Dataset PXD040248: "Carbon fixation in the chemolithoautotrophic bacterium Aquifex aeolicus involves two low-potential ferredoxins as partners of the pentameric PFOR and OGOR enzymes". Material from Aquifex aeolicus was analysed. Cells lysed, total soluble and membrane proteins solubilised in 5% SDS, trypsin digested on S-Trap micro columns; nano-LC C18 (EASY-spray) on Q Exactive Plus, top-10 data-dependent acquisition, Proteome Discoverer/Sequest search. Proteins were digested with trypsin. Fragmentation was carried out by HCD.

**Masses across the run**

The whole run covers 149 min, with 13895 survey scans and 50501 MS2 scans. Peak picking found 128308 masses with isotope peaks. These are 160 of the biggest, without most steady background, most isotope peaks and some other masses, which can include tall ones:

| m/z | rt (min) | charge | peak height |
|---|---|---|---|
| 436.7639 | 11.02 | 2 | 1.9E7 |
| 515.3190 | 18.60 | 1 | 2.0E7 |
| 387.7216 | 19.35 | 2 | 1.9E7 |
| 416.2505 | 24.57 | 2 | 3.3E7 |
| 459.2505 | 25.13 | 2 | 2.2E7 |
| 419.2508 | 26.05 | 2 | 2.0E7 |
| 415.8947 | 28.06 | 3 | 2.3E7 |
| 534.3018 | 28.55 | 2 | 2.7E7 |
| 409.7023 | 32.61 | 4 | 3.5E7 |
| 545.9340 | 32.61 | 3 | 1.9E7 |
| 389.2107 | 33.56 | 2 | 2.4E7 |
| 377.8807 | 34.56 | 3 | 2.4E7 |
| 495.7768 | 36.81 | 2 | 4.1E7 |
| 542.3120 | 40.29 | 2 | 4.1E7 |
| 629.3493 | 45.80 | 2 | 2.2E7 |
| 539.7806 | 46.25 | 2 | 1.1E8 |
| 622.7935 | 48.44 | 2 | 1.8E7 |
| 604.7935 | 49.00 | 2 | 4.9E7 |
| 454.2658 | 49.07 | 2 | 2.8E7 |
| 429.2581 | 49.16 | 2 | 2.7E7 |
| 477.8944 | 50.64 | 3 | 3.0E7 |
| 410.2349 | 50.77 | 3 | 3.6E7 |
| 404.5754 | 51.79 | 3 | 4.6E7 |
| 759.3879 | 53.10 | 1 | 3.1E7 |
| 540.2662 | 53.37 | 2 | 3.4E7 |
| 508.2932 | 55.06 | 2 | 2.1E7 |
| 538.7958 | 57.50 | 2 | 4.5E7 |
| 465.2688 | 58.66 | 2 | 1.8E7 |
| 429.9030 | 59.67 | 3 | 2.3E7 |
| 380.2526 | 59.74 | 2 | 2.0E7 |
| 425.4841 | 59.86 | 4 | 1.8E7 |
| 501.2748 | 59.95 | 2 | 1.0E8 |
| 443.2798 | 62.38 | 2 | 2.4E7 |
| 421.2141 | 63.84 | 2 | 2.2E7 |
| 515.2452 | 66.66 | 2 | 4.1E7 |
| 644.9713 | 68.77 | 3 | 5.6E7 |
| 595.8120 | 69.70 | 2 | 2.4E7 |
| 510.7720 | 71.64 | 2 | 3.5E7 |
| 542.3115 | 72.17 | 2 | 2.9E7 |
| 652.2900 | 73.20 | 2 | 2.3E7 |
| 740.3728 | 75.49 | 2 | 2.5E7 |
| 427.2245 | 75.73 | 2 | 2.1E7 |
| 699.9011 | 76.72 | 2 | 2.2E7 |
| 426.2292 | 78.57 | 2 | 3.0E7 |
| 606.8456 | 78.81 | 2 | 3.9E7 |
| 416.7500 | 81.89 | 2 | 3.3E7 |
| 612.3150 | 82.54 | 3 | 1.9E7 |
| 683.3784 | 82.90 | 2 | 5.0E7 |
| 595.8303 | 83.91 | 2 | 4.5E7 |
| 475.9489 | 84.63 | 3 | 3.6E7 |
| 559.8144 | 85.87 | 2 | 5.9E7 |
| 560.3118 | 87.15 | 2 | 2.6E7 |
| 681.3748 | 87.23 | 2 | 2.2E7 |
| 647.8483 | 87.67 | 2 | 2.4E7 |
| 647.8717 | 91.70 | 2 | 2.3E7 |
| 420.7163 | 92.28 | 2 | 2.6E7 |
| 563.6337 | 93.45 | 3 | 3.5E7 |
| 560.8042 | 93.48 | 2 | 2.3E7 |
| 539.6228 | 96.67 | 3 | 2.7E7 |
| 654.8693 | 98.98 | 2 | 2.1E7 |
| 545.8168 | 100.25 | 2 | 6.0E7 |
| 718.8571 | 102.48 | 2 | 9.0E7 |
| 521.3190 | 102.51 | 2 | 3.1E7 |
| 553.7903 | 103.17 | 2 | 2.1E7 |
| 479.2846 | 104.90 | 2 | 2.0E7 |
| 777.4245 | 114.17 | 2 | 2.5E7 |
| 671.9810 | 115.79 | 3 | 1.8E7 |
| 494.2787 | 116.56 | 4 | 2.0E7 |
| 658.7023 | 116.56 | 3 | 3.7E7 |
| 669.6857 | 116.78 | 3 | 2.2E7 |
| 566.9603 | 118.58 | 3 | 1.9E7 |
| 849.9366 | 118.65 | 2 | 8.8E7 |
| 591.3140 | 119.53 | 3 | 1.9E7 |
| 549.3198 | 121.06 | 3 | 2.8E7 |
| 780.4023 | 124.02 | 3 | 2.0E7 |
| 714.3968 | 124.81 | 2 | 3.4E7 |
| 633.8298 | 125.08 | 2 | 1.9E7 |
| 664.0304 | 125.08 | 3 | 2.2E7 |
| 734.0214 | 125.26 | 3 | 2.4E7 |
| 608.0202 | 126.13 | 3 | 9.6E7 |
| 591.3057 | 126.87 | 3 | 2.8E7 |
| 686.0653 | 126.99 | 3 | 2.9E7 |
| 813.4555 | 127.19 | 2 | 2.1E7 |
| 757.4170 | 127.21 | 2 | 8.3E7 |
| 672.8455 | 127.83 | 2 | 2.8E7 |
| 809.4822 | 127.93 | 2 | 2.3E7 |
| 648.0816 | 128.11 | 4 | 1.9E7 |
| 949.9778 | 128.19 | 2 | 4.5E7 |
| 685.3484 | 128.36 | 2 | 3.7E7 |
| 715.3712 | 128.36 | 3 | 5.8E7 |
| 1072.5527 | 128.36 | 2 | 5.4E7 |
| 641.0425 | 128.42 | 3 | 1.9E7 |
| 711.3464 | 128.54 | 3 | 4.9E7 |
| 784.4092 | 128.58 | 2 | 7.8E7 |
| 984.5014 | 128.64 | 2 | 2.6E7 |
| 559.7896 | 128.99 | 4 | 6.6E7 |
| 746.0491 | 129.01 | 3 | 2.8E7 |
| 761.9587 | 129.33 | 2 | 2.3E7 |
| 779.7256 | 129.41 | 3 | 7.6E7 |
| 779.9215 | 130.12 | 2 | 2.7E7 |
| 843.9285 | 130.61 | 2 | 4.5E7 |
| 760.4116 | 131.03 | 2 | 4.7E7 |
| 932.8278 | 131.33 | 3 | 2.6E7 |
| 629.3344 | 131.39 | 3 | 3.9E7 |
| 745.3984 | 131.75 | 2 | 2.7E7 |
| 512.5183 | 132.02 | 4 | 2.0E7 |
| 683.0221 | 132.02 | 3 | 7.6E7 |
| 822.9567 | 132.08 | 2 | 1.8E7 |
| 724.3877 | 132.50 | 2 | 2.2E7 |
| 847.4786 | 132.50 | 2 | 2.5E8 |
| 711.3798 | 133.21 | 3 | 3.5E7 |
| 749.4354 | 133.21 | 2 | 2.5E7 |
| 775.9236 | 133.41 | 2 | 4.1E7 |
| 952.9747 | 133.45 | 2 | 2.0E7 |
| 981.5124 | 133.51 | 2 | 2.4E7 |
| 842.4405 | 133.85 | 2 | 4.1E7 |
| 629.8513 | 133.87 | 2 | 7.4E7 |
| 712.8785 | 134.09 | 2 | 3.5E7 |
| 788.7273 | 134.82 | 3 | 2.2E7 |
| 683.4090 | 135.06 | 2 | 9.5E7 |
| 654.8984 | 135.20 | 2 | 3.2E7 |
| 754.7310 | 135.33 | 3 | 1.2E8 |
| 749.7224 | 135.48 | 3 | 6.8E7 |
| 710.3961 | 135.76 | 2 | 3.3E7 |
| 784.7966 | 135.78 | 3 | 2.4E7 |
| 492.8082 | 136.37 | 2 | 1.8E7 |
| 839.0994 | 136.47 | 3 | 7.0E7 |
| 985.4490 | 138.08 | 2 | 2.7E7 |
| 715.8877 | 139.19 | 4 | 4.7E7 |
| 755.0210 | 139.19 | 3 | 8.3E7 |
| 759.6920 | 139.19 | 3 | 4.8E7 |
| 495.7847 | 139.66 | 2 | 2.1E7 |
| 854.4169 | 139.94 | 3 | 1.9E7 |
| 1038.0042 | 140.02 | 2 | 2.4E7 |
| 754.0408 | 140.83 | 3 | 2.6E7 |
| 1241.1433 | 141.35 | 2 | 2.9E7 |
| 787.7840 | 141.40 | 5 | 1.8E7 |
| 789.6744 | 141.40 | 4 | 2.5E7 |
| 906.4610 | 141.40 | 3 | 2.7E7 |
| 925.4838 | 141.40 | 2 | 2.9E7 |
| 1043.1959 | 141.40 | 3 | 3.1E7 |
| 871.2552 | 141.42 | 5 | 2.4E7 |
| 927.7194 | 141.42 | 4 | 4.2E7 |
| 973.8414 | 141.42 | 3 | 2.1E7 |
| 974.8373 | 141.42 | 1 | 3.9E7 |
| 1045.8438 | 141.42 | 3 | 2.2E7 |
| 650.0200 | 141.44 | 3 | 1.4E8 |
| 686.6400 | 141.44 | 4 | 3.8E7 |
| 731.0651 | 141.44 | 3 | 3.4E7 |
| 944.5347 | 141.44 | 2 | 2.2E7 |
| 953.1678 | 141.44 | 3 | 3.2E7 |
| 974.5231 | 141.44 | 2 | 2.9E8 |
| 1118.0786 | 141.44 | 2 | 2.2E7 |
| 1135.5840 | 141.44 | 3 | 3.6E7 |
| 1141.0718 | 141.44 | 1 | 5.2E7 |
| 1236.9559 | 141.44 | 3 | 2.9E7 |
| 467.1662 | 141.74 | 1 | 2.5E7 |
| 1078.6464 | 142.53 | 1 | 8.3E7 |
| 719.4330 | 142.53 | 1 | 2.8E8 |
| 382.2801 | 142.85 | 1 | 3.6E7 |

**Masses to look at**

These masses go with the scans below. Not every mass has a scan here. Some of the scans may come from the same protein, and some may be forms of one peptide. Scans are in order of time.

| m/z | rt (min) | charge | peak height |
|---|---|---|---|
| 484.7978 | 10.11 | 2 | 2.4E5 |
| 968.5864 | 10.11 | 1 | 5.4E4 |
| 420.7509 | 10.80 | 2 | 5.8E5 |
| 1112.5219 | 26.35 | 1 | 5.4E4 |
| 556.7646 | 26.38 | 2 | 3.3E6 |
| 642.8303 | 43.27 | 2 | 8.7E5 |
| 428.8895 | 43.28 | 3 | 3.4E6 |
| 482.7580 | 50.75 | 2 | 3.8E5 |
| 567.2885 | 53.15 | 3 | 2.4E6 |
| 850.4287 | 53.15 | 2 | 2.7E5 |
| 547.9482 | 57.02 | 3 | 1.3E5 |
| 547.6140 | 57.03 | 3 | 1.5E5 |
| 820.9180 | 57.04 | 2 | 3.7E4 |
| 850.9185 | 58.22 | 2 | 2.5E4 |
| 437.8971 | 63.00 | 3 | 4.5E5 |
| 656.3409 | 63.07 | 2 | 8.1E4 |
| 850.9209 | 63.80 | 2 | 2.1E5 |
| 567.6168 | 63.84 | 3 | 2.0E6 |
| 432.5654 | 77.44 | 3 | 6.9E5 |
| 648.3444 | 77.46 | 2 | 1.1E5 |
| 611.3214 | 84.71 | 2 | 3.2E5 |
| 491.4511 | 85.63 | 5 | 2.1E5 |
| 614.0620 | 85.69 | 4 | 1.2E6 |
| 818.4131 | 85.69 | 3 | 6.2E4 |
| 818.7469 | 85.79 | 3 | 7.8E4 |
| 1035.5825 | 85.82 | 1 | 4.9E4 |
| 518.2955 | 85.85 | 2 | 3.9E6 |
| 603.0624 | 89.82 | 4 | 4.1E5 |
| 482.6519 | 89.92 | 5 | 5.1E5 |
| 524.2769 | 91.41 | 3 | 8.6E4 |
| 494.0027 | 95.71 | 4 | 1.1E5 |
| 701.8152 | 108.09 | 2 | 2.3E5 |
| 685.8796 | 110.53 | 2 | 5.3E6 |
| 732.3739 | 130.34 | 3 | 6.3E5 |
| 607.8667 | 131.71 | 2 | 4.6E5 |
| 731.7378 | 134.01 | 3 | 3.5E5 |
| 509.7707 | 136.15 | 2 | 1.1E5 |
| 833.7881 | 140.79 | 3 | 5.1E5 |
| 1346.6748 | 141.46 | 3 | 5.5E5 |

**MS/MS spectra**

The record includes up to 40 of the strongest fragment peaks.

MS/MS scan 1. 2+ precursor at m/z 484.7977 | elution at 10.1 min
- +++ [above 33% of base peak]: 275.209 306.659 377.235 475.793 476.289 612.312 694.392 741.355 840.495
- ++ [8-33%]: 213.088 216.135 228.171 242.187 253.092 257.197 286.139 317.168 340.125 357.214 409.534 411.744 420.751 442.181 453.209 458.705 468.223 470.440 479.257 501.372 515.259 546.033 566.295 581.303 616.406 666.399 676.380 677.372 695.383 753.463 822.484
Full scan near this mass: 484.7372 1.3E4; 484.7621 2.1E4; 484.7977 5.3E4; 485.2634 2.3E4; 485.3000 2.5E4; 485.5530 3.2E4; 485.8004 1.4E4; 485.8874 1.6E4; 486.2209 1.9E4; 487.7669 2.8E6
Peak labels: 275.209 = y2+ +KK, 501.372 = y4+ +IL, 616.406 = y5+ +D, 753.463 = y6+ +H, 377.235 = y6++, 840.495 = y7+ +S, 420.751 = y7++, 216.135 = b2+ +KS, 468.223 = b4+ +HD, 581.303 = b5+ +I, 694.392 = b6+ +L, 822.484 = b7+ +K, 411.744 = b7++, 257.197 = y2-H2O+, 676.380 = b6-H2O+, 677.372 = b6-NH3+, 666.399 = a6+, 475.793 = prec-H2O++, 476.289 = prec-NH3++, 242.187 = internal-LK, 253.092 = internal-HD, 340.125 = internal-SHD, 453.209 = internal-SHDI
Possible peptides:
1. KSHDILKK	99%
Source protein: Glutamate synthase [NADPH] large chain (gltB, O67512)

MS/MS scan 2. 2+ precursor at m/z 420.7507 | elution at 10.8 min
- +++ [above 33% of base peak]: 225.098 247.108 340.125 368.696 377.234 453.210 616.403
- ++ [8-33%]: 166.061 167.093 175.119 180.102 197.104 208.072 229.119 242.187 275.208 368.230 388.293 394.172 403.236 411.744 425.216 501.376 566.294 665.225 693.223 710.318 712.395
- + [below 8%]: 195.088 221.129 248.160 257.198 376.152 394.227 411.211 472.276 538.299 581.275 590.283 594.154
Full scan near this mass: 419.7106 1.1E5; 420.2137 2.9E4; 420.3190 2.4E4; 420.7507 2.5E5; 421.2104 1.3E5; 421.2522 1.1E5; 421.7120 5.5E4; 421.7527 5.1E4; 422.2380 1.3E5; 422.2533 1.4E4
Relative to scan 1, this peptide measures about 128.09 Da lighter. The peaks in common include that scan's y2+, y4+, y5+ and y6++. Moved by the same mass: that scan's b4+ to 340.125 (b3+ here), b5+ to 453.210 (b4+ here), b6+ to 566.294 (b5+ here).
Peak labels: 275.208 = y2+ +KK, 388.293 = y3+ +L, 501.376 = y4+ +I, 616.403 = y5+ +D, 377.234 = y6++ +H, 225.098 = b2+ +SH, 340.125 = b3+ +D, 453.210 = b4+ +I, 566.294 = b5+ +L, 257.198 = y2-H2O+, 368.230 = y6-H2O++, 197.104 = a2+, 425.216 = a4+, 538.299 = a5+, 411.744 = prec-H2O++, 229.119 = internal-DI, 242.187 = internal-LK
Possible peptides:
1. SHDILKK	99%
Source protein: Glutamate synthase [NADPH] large chain (gltB, O67512)

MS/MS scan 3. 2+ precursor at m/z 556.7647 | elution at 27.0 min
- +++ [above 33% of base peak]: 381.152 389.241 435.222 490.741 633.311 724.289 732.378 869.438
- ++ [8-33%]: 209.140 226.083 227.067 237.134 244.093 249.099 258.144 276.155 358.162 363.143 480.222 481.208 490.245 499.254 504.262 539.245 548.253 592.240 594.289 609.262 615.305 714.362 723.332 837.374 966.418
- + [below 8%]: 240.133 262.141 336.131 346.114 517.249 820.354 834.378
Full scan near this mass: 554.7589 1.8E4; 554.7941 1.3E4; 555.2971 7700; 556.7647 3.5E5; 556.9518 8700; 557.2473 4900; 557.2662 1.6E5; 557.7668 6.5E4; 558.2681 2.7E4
Peak labels: 276.155 = y2+ +EK, 389.241 = y3+ +L, 504.262 = y4+ +D, 633.311 = y5+ +E, 732.378 = y6+ +V, 869.438 = y7+ +H, 435.222 = y7++, 499.254 = y8++ +Q, 244.093 = b2+ +DQ, 381.152 = b3+ +H, 480.222 = b4+ +V, 609.262 = b5+ +E, 724.289 = b6+ +D, 837.374 = b7+ +L, 966.418 = b8+ +E, 258.144 = y2-H2O+, 615.305 = y5-H2O+, 714.362 = y6-H2O+, 490.245 = y8-H2O++, 490.741 = y8-NH3++, 226.083 = b2-H2O+, 227.067 = b2-NH3+, 363.143 = b3-H2O+, 592.240 = b5-NH3+, 820.354 = b7-NH3+, 548.253 = prec-NH3++, 209.140 = internal-HV-CO, 237.134 = internal-HV, 358.162 = internal-EDL, 481.208 = internal-HVED
Possible peptides:
1. DQHVEDLEK	99%
Source protein: Carbon monoxide dehydrogenase (aq_1192, O67252)

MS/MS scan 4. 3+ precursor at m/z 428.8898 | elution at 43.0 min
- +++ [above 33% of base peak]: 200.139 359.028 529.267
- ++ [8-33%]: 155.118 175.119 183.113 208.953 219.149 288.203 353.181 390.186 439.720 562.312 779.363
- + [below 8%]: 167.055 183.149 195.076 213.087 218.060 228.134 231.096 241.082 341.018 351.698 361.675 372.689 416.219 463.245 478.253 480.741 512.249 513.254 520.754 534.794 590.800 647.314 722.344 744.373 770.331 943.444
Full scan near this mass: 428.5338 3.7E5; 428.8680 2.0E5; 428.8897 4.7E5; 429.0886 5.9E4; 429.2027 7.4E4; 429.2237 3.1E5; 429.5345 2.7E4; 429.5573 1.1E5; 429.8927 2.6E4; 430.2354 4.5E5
Peak labels: 175.119 = y1+ +R, 288.203 = y2+ +L, 351.698 = y5++ +ERE, 416.219 = y6++ +E, 480.741 = y7++ +E, 529.267 = y8++ +P, 353.181 = y8+++, 228.134 = b2+ +NI, 943.444 = y7-NH3+, 520.754 = y8-NH3++, 200.139 = a2+, 770.331 = internal-PEEERE
Possible peptides:
1. NIPEEERELR	99%
Source protein: Glutamate synthase [NADPH] large chain (gltB, O67512)

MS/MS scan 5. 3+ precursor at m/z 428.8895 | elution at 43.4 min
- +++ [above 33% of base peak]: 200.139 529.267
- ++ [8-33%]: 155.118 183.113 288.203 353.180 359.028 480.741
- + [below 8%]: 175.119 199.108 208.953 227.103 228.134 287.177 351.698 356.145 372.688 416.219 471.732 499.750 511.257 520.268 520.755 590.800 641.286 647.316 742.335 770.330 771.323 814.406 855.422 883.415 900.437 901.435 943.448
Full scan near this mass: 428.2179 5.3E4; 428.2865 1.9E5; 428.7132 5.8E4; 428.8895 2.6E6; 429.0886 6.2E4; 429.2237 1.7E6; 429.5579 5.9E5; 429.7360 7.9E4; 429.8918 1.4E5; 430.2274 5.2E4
Same precursor as scan 4 and at about the same time. Recurring here: that scan's b2+, y1+, y2+, y5++, y6++, y7++, y8++ and y8+++.
Peak labels: 175.119 = y1+ +R, 288.203 = y2+ +L, 287.177 = y4++ +RE, 351.698 = y5++ +E, 416.219 = y6++ +E, 480.741 = y7++ +E, 529.267 = y8++ +P, 353.180 = y8+++, 228.134 = b2+ +NI, 814.406 = y6-NH3+, 943.448 = y7-NH3+, 471.732 = y7-H2O++, 520.755 = y8-NH3++, 200.139 = a2+, 199.108 = internal-PE-CO, 227.103 = internal-PE, 356.145 = internal-PEE, 641.286 = internal-PEEER, 770.330 = internal-PEEERE
Possible peptides:
1. NIPEEERELR	99%
Source protein: Glutamate synthase [NADPH] large chain (gltB, O67512)

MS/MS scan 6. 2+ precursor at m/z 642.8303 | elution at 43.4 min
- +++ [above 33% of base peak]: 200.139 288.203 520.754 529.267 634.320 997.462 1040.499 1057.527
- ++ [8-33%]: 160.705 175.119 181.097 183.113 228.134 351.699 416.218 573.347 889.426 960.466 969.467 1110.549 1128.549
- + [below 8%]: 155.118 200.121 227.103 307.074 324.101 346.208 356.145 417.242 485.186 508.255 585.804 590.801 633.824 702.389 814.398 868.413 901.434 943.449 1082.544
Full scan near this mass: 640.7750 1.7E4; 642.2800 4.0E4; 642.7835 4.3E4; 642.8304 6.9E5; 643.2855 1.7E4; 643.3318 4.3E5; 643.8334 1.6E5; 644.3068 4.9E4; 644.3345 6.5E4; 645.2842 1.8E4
The same neutral mass as scan 5, in a different charge state and at about the same time. Shared peaks include that scan's b2+, y1+, y2+, y5++, y6++ and y8++.
Peak labels: 175.119 = y1+ +R, 288.203 = y2+ +L, 417.242 = y3+ +E, 573.347 = y4+ +R, 702.389 = y5+ +E, 351.699 = y5++, 416.218 = y6++ +E, 960.466 = y7+ +E, 1057.527 = y8+ +P, 529.267 = y8++, 585.804 = y9++ +I, 228.134 = b2+ +NI, 868.413 = b7+, 997.462 = b8+ +E, 1110.549 = b9+ +L, 814.398 = y6-NH3+, 943.449 = y7-NH3+, 1040.499 = y8-NH3+, 520.754 = y8-NH3++, 200.139 = a2+, 969.467 = a8+, 1082.544 = a9+, 633.824 = prec-H2O++, 634.320 = prec-NH3++, 227.103 = internal-PE, 356.145 = internal-PEE, 485.186 = internal-PEEE
Possible peptides:
1. NIPEEERELR	99%
Source protein: Glutamate synthase [NADPH] large chain (gltB, O67512)

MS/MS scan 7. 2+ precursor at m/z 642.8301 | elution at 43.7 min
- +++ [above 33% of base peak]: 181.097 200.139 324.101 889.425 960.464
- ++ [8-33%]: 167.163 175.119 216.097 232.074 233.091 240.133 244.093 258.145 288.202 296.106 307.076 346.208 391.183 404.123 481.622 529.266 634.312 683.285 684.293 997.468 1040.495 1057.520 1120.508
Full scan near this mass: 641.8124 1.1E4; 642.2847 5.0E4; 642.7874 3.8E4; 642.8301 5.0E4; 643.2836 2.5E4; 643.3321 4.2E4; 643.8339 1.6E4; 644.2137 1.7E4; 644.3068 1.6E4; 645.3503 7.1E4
The same precursor as scan 6 and at about the same time. Recurring here: that scan's b8+, y1+, y2+, y7+, y8+ and y8++.
Peak labels: 175.119 = y1+ +R, 288.202 = y2+ +L, 960.464 = y7+, 1057.520 = y8+ +P, 529.266 = y8++, 997.468 = b8+, 1040.495 = y8-NH3+, 200.139 = a2+, 634.312 = prec-NH3++
Possible peptides:
1. NIPEEERELR	90%
Source protein: Glutamate synthase [NADPH] large chain (gltB, O67512)

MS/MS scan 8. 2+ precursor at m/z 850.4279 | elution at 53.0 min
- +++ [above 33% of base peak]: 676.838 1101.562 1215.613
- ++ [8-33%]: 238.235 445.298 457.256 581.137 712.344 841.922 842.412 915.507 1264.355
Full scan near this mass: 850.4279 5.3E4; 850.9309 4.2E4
Peak labels: 915.507 = y8+, 1101.562 = y10+ +GE, 1215.613 = y11+ +N, 676.838 = y12++ +H, 712.344 = y13++ +A, 841.922 = prec-NH3++
Possible peptides:
1. YLAHNGEINTIQGNR	90%
Source protein: Glutamate synthase [NADPH] large chain (gltB, O67512)

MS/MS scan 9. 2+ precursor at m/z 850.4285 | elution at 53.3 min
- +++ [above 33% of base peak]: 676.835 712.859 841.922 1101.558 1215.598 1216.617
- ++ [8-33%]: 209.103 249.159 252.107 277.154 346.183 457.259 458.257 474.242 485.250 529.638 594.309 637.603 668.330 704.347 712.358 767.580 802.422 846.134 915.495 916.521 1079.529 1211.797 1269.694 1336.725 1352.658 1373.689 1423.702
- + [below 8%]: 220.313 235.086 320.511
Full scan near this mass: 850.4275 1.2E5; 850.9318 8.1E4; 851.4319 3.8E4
Same precursor as scan 8 and at about the same time. Recurring here: scan 8's y8+, y10+, y11+, y12++ and y13++.
Peak labels: 346.183 = y3+ +GNR, 474.242 = y4+ +Q, 802.422 = y7+ +NTI, 915.495 = y8+ +I, 458.257 = y8++, 1101.558 = y10+ +GE, 1215.598 = y11+ +N, 1352.658 = y12+ +H, 676.835 = y12++, 1423.702 = y13+ +A, 712.358 = y13++, 277.154 = b2+ +YL, 485.250 = b4+ +AH, 668.330 = y12-NH3++, 249.159 = a2+, 841.922 = prec-NH3++, 209.103 = internal-AH, 252.107 = internal-HN, 712.859 = y13++ isotope
Possible peptides:
1. YLAHNGEINTIQGNR	99%
Source protein: Glutamate synthase [NADPH] large chain (gltB, O67512)

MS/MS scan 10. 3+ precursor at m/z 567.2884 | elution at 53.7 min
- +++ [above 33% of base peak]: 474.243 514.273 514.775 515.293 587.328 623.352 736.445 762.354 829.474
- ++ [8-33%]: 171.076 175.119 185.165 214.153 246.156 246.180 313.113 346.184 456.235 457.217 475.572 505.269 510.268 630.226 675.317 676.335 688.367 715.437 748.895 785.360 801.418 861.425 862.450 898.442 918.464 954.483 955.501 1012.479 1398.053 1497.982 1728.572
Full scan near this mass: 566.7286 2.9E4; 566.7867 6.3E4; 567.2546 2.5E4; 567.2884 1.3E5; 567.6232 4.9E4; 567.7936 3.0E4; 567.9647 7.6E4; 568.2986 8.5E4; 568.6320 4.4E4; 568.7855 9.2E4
Peak labels: 175.119 = y1+ +R, 346.184 = y3+ +GN, 474.243 = y4+ +Q, 587.328 = y5+ +I, 688.367 = y6+ +T, 785.360 = b7+, 898.442 = b8+ +I, 1012.479 = b9+ +N, 456.235 = y4-H2O+, 457.217 = y4-NH3+
Possible peptides:
1. YLAHNGEINTIQGNR	99%
Source protein: Glutamate synthase [NADPH] large chain (gltB, O67512)

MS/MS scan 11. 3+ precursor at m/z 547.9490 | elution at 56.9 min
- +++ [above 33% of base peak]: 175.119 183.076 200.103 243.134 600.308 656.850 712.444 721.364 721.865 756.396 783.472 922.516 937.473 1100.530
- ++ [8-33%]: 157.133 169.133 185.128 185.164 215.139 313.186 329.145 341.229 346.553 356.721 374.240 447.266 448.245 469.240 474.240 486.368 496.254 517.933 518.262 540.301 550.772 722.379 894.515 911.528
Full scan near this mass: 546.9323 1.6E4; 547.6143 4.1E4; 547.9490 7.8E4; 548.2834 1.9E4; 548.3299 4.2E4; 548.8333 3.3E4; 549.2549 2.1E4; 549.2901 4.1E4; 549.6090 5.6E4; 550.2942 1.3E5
Peak labels: 937.473 = y8+, 469.240 = y8++, 1100.530 = y9+ +Y, 550.772 = y9++, 600.308 = y10++ +V, 656.850 = y11++ +L, 721.364 = y12++ +E, 200.103 = b2+ +AQ, 329.145 = b3+ +E, 183.076 = b2-NH3+, 721.865 = y12++ isotope
Possible peptides:
1. AQELVYASRPYSEK via the M+1 peak	90%
Source protein: ATP synthase gamma chain (atpG, O67829)

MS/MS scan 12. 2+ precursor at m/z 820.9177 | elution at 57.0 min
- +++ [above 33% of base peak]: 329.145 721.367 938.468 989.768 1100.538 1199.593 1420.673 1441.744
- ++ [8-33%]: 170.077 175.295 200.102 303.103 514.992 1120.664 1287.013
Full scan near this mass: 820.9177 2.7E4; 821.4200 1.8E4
Peak labels: 1100.538 = y9+, 1199.593 = y10+ +V, 1441.744 = y12+ +EL, 721.367 = y12++, 200.102 = b2+ +AQ, 329.145 = b3+ +E
Possible peptides:
1. AQELVYASRPYSEK	90%
Source protein: ATP synthase gamma chain (atpG, O67829)

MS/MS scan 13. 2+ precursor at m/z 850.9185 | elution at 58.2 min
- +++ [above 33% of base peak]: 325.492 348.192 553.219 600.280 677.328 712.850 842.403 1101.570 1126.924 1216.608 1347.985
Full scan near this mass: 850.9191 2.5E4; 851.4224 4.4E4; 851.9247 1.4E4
Compared with scan 9, the neutral mass is about 0.98 Da heavier. Recurring here: that scan's y10+. Shifted by that mass, divided by the ion's charge: scan 9's y12++ to 677.328, y13++ to 712.850.
Peak labels: 1101.570 = y10+, 1216.608 = y11+ +N(+0.98), 677.328 = y12++ +H, 712.850 = y13++ +A, 348.192 = b3+ +YLA, 600.280 = b5+ +HN(+0.98), 842.403 = prec-NH3++
Possible peptides:
1. YLAHN(+0.98)GEINTIQGNR	90%
Source protein: Glutamate synthase [NADPH] large chain (gltB, O67512)

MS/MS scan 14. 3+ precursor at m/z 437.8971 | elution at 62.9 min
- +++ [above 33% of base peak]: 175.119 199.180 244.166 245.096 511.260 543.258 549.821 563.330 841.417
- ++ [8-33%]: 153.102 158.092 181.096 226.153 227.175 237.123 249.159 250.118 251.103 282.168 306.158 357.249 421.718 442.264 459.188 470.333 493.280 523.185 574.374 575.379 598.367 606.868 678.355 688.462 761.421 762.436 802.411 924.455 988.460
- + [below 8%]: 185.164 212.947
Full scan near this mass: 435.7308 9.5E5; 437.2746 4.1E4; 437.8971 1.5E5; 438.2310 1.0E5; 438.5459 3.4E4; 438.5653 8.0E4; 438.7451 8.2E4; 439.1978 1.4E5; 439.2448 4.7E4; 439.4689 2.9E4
Peak labels: 244.166 = y2+ +PK, 563.330 = y4+ +YR, 282.168 = y4++, 678.355 = y5+ +D, 841.417 = y6+ +Y, 988.460 = y7+ +M(+15.99), 543.258 = y8++ +P, 227.175 = b2+ +II, 226.153 = y2-H2O+, 924.455 = y7-CH4SO+, 511.260 = y8-CH4SO++, 199.180 = a2+, 245.096 = internal-PM(+15.99), 523.185 = internal-PM(+15.99)YD
Possible peptides:
1. IIPM(+15.99)YDYRPK	99%
Source protein: Carbon monoxide dehydrogenase (aq_1192, O67252)

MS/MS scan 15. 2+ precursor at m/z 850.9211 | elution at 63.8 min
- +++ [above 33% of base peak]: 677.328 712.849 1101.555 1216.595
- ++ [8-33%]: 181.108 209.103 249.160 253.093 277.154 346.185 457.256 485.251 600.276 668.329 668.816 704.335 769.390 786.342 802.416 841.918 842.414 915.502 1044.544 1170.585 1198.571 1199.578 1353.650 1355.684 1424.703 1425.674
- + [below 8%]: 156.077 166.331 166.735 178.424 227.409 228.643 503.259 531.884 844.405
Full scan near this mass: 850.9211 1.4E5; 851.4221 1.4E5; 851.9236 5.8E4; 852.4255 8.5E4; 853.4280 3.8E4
The same precursor as scan 13, but 6 min later. The peaks in common include that scan's b5+, y10+, y11+, y12++ and y13++.
Peak labels: 346.185 = y3+ +GNR, 802.416 = y7+, 915.502 = y8+ +I, 1044.544 = y9+ +E, 1101.555 = y10+ +G, 1216.595 = y11+ +N(+0.98), 1353.650 = y12+ +H, 677.328 = y12++, 712.849 = y13++ +A, 769.390 = y14++ +L, 277.154 = b2+ +YL, 485.251 = b4+ +AH, 600.276 = b5+ +N(+0.98), 786.342 = b7+ +GE, 1198.571 = y11-H2O+, 668.329 = y12-H2O++, 668.816 = y12-NH3++, 704.335 = y13-NH3++, 249.160 = a2+, 457.256 = a4+, 841.918 = prec-H2O++, 842.414 = prec-NH3++, 181.108 = internal-AH-CO, 209.103 = internal-AH, 253.093 = internal-HN(+0.98), 1199.578 = y11-H2O+ isotope
Possible peptides:
1. YLAHN(+0.98)GEINTIQGNR	99%
Source protein: Glutamate synthase [NADPH] large chain (gltB, O67512)

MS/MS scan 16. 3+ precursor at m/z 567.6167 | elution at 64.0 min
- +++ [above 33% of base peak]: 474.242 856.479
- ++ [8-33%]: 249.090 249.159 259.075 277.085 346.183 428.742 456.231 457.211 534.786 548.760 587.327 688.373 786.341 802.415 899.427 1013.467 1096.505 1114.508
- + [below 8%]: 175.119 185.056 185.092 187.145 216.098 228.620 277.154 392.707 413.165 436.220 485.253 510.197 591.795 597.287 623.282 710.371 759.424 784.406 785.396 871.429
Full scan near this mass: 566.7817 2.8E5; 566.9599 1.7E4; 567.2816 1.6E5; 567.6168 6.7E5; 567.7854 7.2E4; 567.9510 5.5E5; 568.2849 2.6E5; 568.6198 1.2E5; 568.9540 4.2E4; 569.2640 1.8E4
The same neutral mass as scan 15, in a different charge state and at about the same time. The peaks in common include scan 15's b2+, b4+, b7+, y3+ and y7+.
Peak labels: 175.119 = y1+ +R, 346.183 = y3+ +GN, 474.242 = y4+ +Q, 587.327 = y5+ +I, 688.373 = y6+ +T, 802.415 = y7+ +N, 277.154 = b2+ +YL, 485.253 = b4+ +AH, 786.341 = b7+ +N(+0.98)GE, 899.427 = b8+ +I, 1013.467 = b9+ +N, 1114.508 = b10+ +T, 456.231 = y4-H2O+, 457.211 = y4-NH3+, 784.406 = y7-H2O+, 785.396 = y7-NH3+, 392.707 = y7-H2O++, 1096.505 = b10-H2O+, 548.760 = b10-H2O++, 249.159 = a2+, 871.429 = a8+, 216.098 = internal-NT
Possible peptides:
1. YLAHN(+0.98)GEINTIQGNR	95%
Source protein: Glutamate synthase [NADPH] large chain (gltB, O67512)

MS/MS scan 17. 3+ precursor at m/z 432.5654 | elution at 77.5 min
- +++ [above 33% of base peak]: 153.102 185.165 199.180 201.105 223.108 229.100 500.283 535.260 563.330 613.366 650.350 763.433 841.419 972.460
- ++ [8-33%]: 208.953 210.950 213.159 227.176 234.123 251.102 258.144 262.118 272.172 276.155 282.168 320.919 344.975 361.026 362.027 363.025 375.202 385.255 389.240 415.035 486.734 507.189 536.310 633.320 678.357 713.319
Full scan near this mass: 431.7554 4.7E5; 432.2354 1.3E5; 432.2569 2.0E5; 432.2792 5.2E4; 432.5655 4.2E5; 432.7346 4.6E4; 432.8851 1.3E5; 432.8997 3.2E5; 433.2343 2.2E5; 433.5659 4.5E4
Against scan 14, this peptide measures about 16.00 Da lighter. Shared peaks include scan 14's b2+, y4+, y4++, y5+ and y6+. Shifted by that mass, divided by the ion's charge: scan 14's y7+ to 972.460, y8++ to 535.260.
Peak labels: 563.330 = y4+, 282.168 = y4++, 678.357 = y5+ +D, 841.419 = y6+ +Y, 972.460 = y7+ +M, 486.734 = y7++, 535.260 = y8++ +P, 227.176 = b2+ +II, 199.180 = a2+, 507.189 = internal-PMYD
Possible peptides:
1. IIPMYDYRPK	99%
Source protein: Carbon monoxide dehydrogenase (aq_1192, O67252)

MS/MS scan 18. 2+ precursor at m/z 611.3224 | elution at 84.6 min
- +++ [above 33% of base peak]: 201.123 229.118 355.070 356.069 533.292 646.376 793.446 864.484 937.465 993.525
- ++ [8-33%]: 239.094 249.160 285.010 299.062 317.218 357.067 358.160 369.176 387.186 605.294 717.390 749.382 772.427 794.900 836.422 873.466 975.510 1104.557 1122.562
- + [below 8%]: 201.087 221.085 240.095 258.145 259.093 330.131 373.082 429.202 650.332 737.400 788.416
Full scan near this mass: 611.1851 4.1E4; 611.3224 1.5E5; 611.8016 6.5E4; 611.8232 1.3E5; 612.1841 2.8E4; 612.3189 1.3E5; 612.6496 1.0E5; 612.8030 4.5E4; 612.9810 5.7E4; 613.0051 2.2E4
Peak labels: 317.218 = y3+ +GIK, 533.292 = y5+ +SE, 646.376 = y6+ +I, 793.446 = y7+ +F, 864.484 = y8+ +A, 993.525 = y9+ +E, 1122.562 = y10+ +E, 229.118 = b2+ +VE, 358.160 = b3+ +E, 429.202 = b4+ +A, 258.145 = y5-H2O++, 975.510 = y9-H2O+, 1104.557 = y10-H2O+, 201.123 = a2+, 201.087 = internal-EA, 259.093 = internal-EE, 330.131 = internal-EEA
Possible peptides:
1. VEEAFISEGIK	99%
Source protein: Glutamate synthase [NADPH] large chain (gltB, O67512)
Likely interfering peptide: DGITSVQM(+15.99)DIK/2 at m/z 611.80, with 387.186 = b4+, 749.382 = y6+, 836.422 = y7+, 937.465 = y8+

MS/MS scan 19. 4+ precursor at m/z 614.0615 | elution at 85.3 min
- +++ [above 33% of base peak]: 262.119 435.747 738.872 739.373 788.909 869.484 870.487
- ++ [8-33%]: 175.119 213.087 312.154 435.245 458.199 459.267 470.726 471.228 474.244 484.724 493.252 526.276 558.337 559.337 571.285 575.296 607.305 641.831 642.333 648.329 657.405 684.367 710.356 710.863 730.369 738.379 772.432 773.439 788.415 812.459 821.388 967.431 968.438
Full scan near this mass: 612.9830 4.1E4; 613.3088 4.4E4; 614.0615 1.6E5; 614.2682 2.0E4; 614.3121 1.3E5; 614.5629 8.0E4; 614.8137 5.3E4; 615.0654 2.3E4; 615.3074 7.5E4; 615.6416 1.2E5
Peak labels: 175.119 = y1+ +R, 648.329 = y6+, 821.388 = y15++, 458.199 = b4+, 571.285 = b5+ +L, 684.367 = b6+ +I, 812.459 = b7+ +K
Possible peptides:
1. GREDLIKPLVSHEESDSASLDR	90%
Source protein: Glutamate synthase [NADPH] large chain (gltB, O67512)

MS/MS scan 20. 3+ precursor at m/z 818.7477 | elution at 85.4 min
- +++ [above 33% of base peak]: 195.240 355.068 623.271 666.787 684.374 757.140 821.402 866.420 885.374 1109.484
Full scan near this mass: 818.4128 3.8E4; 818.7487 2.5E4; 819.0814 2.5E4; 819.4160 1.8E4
Peak labels: 623.271 = y11++, 666.787 = y12++ +S, 821.402 = y15++ +PLV, 684.374 = b6+
Possible peptides:
1. GREDLIKPLVSHEESDSASLDR via the M+1 peak	60%
Source protein: Glutamate synthase [NADPH] large chain (gltB, O67512), if the peptide is right

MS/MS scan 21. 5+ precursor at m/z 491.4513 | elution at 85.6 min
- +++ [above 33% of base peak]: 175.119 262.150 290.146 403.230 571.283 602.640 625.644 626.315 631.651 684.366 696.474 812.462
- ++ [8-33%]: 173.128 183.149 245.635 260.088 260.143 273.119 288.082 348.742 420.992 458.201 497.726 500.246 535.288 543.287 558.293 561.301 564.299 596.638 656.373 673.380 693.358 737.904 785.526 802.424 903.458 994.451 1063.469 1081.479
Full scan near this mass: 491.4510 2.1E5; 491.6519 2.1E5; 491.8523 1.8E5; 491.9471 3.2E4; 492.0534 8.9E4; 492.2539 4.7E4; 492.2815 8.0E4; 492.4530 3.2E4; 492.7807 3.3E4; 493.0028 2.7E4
The same neutral mass as scan 19, in a different charge state and at about the same time. The peaks in common include that scan's b4+, b5+, b6+, b7+ and y1+.
Peak labels: 175.119 = y1+ +R, 290.146 = y2+ +D, 403.230 = y3+ +L, 245.635 = y4++ +S, 561.301 = y5+ +A, 458.201 = b4+, 571.283 = b5+ +L, 684.366 = b6+ +I, 812.462 = b7+ +K, 673.380 = b12++, 737.904 = b13++ +E, 802.424 = b14++ +E, 535.288 = b14+++, 564.299 = b15+++ +S, 903.458 = b16++ +D, 602.640 = b16+++, 631.651 = b17+++ +S, 273.119 = y2-NH3+, 543.287 = y5-H2O+, 656.373 = a6+
Possible peptides:
1. GREDLIKPLVSHEESDSASLDR	99%
Source protein: Glutamate synthase [NADPH] large chain (gltB, O67512)

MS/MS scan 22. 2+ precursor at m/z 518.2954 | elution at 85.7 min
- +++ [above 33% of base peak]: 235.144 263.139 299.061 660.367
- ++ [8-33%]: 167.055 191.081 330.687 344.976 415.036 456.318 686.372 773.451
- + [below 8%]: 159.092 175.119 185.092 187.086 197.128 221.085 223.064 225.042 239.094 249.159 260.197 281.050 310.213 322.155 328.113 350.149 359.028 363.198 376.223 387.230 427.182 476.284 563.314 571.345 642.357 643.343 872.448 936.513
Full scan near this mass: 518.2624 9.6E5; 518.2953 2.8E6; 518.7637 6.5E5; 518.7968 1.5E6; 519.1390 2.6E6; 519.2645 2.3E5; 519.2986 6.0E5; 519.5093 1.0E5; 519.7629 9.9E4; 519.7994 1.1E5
Peak labels: 175.119 = y1+ +R, 363.198 = y3+ +ST, 476.284 = y4+ +L, 563.314 = y5+ +S, 660.367 = y6+ +P, 330.687 = y6++, 773.451 = y7+ +I, 387.230 = y7++, 936.513 = y8+ +Y, 263.139 = b2+ +VY, 376.223 = b3+ +I, 642.357 = y6-H2O+, 643.343 = y6-NH3+, 235.144 = a2+, 185.092 = internal-PS
Possible peptides:
1. VYIPSLSTR	99%
Source protein: Glutamate synthase [NADPH] large chain (gltB, O67512)

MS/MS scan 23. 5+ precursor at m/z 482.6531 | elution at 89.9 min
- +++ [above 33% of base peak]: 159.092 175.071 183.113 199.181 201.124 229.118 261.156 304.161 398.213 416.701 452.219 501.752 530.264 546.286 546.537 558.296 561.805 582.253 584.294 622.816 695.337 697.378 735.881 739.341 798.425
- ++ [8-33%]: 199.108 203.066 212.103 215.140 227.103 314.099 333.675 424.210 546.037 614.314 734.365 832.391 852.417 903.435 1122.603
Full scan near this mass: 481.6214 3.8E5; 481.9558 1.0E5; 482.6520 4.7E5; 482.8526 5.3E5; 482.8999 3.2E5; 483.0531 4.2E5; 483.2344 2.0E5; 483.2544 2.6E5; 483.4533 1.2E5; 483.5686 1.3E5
Peak labels: 261.156 = y2+ +NK, 398.213 = y3+ +H, 584.294 = y4+ +W, 697.378 = y5+ +I, 798.425 = y6+ +T, 1122.603 = y9+ +PNL, 561.805 = y9++, 735.881 = y12++ +PNH, 229.118 = b2+ +ID, 201.124 = a2+, 159.092 = W immonium
Possible peptides:
1. IDPEKEINPNHPNLTIWHNK	90%
Source protein: Carbon monoxide dehydrogenase (aq_1192, O67252)

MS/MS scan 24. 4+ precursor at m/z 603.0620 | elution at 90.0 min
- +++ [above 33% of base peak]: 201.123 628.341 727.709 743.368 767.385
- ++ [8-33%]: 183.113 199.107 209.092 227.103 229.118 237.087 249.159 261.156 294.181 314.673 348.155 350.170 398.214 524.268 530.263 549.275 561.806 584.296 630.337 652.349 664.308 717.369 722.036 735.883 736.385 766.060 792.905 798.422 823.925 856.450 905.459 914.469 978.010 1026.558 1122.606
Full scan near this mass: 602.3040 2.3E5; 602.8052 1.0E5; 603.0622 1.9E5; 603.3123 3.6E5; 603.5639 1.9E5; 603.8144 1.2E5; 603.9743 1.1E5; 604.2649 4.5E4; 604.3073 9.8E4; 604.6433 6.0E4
Same neutral mass as scan 23, in a different charge state and at about the same time. The peaks in common include scan 23's b2+, y2+, y3+, y4+, y6+, y9+, y9++ and y12++.
Peak labels: 261.156 = y2+ +NK, 398.214 = y3+ +H, 584.296 = y4+ +W, 798.422 = y6+ +TI, 1122.606 = y9+ +PNL, 561.806 = y9++, 630.337 = y10++ +H, 735.883 = y12++ +PN, 792.905 = y13++ +N, 978.010 = y16++ +KEI, 652.349 = y16+++, 727.709 = y18+++ +PE, 766.060 = y19+++ +D, 229.118 = b2+ +ID, 905.459 = y15-NH3++, 201.123 = a2+, 736.385 = y12++ isotope
Possible peptides:
1. IDPEKEINPNHPNLTIWHNK	99%
Source protein: Carbon monoxide dehydrogenase (aq_1192, O67252)

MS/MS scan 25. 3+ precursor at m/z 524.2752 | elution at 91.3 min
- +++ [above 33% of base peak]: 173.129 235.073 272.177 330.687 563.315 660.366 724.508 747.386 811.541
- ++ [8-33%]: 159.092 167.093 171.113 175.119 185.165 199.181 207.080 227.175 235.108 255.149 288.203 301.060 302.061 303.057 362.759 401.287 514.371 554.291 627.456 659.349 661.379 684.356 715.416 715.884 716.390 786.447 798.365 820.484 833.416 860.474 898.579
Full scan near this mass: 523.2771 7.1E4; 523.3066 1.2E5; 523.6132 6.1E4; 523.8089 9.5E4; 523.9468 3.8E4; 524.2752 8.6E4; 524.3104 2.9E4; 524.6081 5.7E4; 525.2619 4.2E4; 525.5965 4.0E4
Compared with scan 22, the neutral mass is about 535.23 Da heavier. The peaks in common include scan 22's y1+, y5+, y6+ and y6++. Shifted by that mass: that scan's b2+ to 798.365 (b6+ here).
Peak labels: 175.119 = y1+ +R, 563.315 = y5+, 660.366 = y6+ +P, 330.687 = y6++, 798.365 = b6+
Possible peptides:
1. YEDKVYIPSLSTR	80%
Source protein: Glutamate synthase [NADPH] large chain (gltB, O67512), if the peptide is right

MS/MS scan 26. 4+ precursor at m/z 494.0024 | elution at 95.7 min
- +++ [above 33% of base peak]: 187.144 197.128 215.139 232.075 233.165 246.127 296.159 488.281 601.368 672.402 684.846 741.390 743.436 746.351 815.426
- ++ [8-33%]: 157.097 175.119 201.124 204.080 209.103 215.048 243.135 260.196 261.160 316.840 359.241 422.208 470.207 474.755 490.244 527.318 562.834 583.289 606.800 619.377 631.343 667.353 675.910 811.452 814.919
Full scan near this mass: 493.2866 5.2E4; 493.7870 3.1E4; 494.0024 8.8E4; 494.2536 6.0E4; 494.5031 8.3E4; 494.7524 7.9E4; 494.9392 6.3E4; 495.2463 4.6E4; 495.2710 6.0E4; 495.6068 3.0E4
Peak labels: 260.196 = y2+ +LK, 606.800 = y10++, 684.846 = y12++ +GV, 741.390 = y13++ +I, 814.919 = y14++ +F, 232.075 = b2+ +AC(+57.02), 527.318 = y5-NH3+, 204.080 = a2+, 815.426 = y14++ isotope
Possible peptides:
1. AC(+57.02)IFIGVHC(+57.02)HYANVALK	90%
Source protein: Carbon monoxide dehydrogenase (aq_1192, O67252)

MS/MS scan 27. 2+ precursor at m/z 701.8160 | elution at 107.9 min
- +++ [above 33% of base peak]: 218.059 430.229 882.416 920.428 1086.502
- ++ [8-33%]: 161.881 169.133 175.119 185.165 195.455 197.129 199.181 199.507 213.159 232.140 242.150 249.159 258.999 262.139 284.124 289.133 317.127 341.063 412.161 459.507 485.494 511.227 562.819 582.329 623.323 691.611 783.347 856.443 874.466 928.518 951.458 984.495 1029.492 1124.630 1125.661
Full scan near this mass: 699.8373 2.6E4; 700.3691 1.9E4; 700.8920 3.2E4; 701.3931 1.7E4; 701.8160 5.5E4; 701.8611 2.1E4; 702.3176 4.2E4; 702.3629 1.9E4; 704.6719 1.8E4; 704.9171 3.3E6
Peak labels: 175.119 = y1+ +R, 232.140 = y2+ +G, 623.323 = y5+ +DIY, 783.347 = y6+ +C(+57.02), 882.416 = y7+ +V, 1029.492 = y8+ +F, 1086.502 = y9+ +G, 218.059 = b2+ +C(+57.02)G, 317.127 = b3+ +V, 289.133 = a3+
Possible peptides:
1. C(+57.02)GVGFVC(+57.02)DIYGR	99%
Source protein: Glutamate synthase [NADPH] large chain (gltB, O67512)

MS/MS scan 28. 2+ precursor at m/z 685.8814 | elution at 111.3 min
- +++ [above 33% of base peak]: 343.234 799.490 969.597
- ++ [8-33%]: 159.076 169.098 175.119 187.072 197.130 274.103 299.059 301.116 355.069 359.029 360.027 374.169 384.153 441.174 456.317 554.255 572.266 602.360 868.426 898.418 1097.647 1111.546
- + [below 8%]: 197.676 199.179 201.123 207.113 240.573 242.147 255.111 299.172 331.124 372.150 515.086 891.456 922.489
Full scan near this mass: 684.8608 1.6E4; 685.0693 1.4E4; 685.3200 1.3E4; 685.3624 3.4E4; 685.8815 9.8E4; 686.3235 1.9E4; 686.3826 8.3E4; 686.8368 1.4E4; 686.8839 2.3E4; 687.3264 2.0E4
Peak labels: 343.234 = y3+ +PVK, 456.317 = y4+ +I, 799.490 = y7+ +LTE, 969.597 = y9+ +GI, 1097.647 = y11+ +GA, 159.076 = b2+ +TG, 274.103 = b3+ +D, 331.124 = b4+ +G, 572.266 = b7+ +AGI, 384.153 = b5-H2O+, 441.174 = b6-H2O+, 554.255 = b7-H2O+, 197.130 = internal-PV, 299.172 = internal-GAGI, 301.116 = internal-GDGA
Possible peptides:
1. TGDGAGILTEIPVK	99%
Source protein: Glutamate synthase [NADPH] large chain (gltB, O67512)

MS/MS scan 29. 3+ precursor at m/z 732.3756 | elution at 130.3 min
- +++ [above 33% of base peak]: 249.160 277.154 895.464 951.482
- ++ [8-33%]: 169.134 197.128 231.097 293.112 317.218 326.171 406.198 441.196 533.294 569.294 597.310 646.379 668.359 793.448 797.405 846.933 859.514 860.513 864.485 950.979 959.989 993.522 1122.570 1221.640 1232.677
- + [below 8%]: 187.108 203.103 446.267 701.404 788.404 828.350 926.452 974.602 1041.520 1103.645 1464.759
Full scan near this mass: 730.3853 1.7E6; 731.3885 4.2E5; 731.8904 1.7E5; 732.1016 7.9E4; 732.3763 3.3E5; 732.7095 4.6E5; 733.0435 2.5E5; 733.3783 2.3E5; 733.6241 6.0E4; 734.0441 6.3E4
Compared with scan 18, this peptide measures about 973.47 Da heavier. Recurring here: scan 18's y3+, y5+, y6+, y7+, y8+, y9+ and y10+.
Peak labels: 317.218 = y3+ +GIK, 533.294 = y5+ +SE, 646.379 = y6+ +I, 793.448 = y7+ +F, 864.485 = y8+ +A, 993.522 = y9+ +E, 1122.570 = y10+ +E, 1221.640 = y11+ +V, 1464.759 = y13+ +DK, 797.405 = y14++ +E, 846.933 = y15++ +V, 895.464 = y16++ +P, 597.310 = y16+++, 959.989 = y17++ +E, 1041.520 = y18++ +Y, 277.154 = b2+ +LY, 406.198 = b3+ +E, 788.404 = y14-H2O++, 950.979 = y17-H2O++, 951.482 = y17-NH3++, 249.160 = a2+, 169.134 = internal-PV-CO, 197.128 = internal-PV, 293.112 = internal-YE, 326.171 = internal-EPV, 441.196 = internal-PVED, 569.294 = internal-PVEDK, 668.359 = internal-PVEDKV
Possible peptides:
1. LYEPVEDKVEEAFISEGIK	99%
Source protein: Glutamate synthase [NADPH] large chain (gltB, O67512)

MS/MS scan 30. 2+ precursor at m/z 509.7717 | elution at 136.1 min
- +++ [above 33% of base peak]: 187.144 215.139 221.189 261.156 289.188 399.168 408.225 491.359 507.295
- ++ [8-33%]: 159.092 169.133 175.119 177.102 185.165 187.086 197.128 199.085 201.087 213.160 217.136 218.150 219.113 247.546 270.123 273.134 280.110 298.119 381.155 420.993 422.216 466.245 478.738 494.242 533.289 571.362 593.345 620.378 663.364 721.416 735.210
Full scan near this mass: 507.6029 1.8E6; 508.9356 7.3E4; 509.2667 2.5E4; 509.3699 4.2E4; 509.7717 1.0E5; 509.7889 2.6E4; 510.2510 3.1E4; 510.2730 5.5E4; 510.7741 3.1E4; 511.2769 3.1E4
Peak labels: 261.156 = y2+ +NK, 408.225 = y3+ +F, 507.295 = y4+ +V, 620.378 = y5+ +L, 721.416 = y6+ +T, 298.119 = b2+ +(-17.03)-QW, 399.168 = b3+ +T, 280.110 = b2-H2O+, 381.155 = b3-H2O+, 494.242 = b4-H2O+, 270.123 = a2+, 159.092 = W immonium
Possible peptides:
1. (-17.03)-QWTLVFNK	99%
Source protein: ATP synthase gamma chain (atpG, O67829)

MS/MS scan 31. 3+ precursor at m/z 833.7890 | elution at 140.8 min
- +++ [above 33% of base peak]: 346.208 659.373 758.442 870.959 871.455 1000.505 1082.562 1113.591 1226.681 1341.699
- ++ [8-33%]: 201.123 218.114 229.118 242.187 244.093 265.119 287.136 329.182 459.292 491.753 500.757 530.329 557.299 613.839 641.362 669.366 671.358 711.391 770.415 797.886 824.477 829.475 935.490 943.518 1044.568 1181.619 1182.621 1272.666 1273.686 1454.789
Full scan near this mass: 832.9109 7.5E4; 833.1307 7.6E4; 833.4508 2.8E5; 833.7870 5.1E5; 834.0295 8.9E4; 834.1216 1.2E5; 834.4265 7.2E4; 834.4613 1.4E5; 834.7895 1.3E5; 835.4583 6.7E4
Peak labels: 218.114 = y2+ +AQ, 346.208 = y3+ +K, 459.292 = y4+ +L, 530.329 = y5+ +A, 659.373 = y6+ +E, 758.442 = y7+ +V, 829.475 = y8+ +A, 943.518 = y9+ +N, 1044.568 = y10+ +T, 1272.666 = y12+ +DI, 669.366 = b6+, 770.415 = b7+ +T, 871.455 = b8+ +T, 1000.505 = b9+ +E, 500.757 = b9++, 1113.591 = b10+ +L, 557.299 = b10++, 1226.681 = b11+ +I, 613.839 = b11++, 1341.699 = b12+ +D, 671.358 = b12++, 1454.789 = b13+ +I, 870.959 = b16++ +TNA, 329.182 = y3-NH3+, 641.362 = y6-H2O+, 491.753 = b9-H2O++, 201.123 = internal-ID-CO, 229.118 = internal-ID, 242.187 = internal-LK, 287.136 = internal-TNA
Possible peptides:
1. ARQEAITTELIDITNAVEALKAQ via the M+1 peak	99%
Source protein: ATP synthase gamma chain (atpG, O67829)

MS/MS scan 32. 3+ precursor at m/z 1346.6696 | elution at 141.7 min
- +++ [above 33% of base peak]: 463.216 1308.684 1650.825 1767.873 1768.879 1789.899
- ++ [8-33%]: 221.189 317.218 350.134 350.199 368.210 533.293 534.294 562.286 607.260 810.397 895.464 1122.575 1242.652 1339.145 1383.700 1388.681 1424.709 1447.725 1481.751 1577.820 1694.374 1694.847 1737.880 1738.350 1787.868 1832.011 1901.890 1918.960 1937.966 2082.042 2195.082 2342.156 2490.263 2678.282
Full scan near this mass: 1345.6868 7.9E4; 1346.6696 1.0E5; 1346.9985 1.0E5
Peak labels: 317.218 = y3+ +GIK, 533.293 = y5+ +SE, 1122.575 = y10+, 1789.899 = y16+, 895.464 = y16++, 1918.960 = y17+ +E, 2082.042 = y18+ +Y, 2195.082 = y19+ +L, 2342.156 = y20+ +F, 1339.145 = y23++ +GMF, 1388.681 = y24++ +V, 1650.825 = y29++, 1737.880 = y31++ +SS, 463.216 = b4+, 562.286 = b5+ +V, 1447.725 = y13-NH3+, 1937.966 = b18-NH3+, 534.294 = a5+, 350.134 = internal-GYE
Possible peptides:
1. LGYEVSSPENLAVGMFFLYEPVEDKVEEAFISEGIK via the M+2 peak	85%
Source protein: Glutamate synthase [NADPH] large chain (gltB, O67512)

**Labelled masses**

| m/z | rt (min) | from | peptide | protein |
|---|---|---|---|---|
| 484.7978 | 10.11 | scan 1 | KSHDILKK | gltB |
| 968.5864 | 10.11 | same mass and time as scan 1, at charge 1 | KSHDILKK | gltB |
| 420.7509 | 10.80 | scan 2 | SHDILKK | gltB |
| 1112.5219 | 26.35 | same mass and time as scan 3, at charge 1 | DQHVEDLEK | Carbon monoxide dehydrogenase (O67252) |
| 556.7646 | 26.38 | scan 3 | DQHVEDLEK | Carbon monoxide dehydrogenase (O67252) |
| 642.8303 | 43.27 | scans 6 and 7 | NIPEEERELR | gltB |
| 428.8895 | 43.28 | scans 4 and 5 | NIPEEERELR | gltB |
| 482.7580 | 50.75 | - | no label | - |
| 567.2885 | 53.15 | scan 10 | YLAHNGEINTIQGNR | gltB |
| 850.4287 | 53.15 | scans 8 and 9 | YLAHNGEINTIQGNR | gltB |
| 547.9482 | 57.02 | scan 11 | AQELVYASRPYSEK via the M+1 peak | atpG |
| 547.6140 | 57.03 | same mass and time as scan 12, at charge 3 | AQELVYASRPYSEK | atpG |
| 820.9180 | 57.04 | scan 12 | AQELVYASRPYSEK | atpG |
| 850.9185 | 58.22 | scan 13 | YLAHN(+0.98)GEINTIQGNR | gltB |
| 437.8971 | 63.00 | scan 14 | IIPM(+15.99)YDYRPK | Carbon monoxide dehydrogenase (O67252) |
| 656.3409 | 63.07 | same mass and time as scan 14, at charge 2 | IIPM(+15.99)YDYRPK | Carbon monoxide dehydrogenase (O67252) |
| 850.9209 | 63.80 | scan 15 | YLAHN(+0.98)GEINTIQGNR | gltB |
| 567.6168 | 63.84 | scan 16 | YLAHN(+0.98)GEINTIQGNR | gltB |
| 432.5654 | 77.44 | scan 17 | IIPMYDYRPK | Carbon monoxide dehydrogenase (O67252) |
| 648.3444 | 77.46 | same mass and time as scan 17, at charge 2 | IIPMYDYRPK | Carbon monoxide dehydrogenase (O67252) |
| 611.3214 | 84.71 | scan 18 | VEEAFISEGIK | gltB |
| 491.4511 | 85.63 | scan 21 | GREDLIKPLVSHEESDSASLDR | gltB |
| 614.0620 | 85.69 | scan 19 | GREDLIKPLVSHEESDSASLDR | gltB |
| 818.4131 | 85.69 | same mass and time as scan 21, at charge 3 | GREDLIKPLVSHEESDSASLDR | gltB |
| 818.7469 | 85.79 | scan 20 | GREDLIKPLVSHEESDSASLDR via the M+1 peak (uncertain) | gltB, if the peptide is right |
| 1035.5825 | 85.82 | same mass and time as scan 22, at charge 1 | VYIPSLSTR | gltB |
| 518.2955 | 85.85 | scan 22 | VYIPSLSTR | gltB |
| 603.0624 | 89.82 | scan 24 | IDPEKEINPNHPNLTIWHNK | Carbon monoxide dehydrogenase (O67252) |
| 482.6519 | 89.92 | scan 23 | IDPEKEINPNHPNLTIWHNK | Carbon monoxide dehydrogenase (O67252) |
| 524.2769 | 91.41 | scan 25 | YEDKVYIPSLSTR (uncertain) | gltB, if the peptide is right |
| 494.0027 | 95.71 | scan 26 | AC(+57.02)IFIGVHC(+57.02)HYANVALK | Carbon monoxide dehydrogenase (O67252) |
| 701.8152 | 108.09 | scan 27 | C(+57.02)GVGFVC(+57.02)DIYGR | gltB |
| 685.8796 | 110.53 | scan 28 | TGDGAGILTEIPVK | gltB |
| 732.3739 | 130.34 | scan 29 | LYEPVEDKVEEAFISEGIK | gltB |
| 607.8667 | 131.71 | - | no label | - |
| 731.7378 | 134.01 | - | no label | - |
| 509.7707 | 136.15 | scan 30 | (-17.03)-QWTLVFNK | atpG |
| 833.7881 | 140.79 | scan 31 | ARQEAITTELIDITNAVEALKAQ via the M+1 peak | atpG |
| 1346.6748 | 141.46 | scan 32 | LGYEVSSPENLAVGMFFLYEPVEDKVEEAFISEGIK via the M+2 peak | gltB |

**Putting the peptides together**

- Scans 1, 2, 4, 5, 6, 7, 8, 9, 10, 13, 15, 16, 18, 19, 21, 22, 27, 28, 29 and 32: 11 peptides of Glutamate synthase [NADPH] large chain (gltB, O67512). These scans cover residues 8-27, 47-60, 69-104, 138-147, 163-171, 223-237 and 254-275 of its 1493 residues. Scans 20 and 25 may belong here too.
- Scans 3, 14, 17, 23, 24 and 26: 4 peptides of Carbon monoxide dehydrogenase (aq_1192, O67252). These scans cover residues 88-97, 101-120, 123-139 and 167-175 of its 189 residues.
- Scans 11, 12, 30 and 31: 3 peptides of ATP synthase gamma chain (atpG, O67829). These scans cover residues 37-50 and 261-291 of its 291 residues.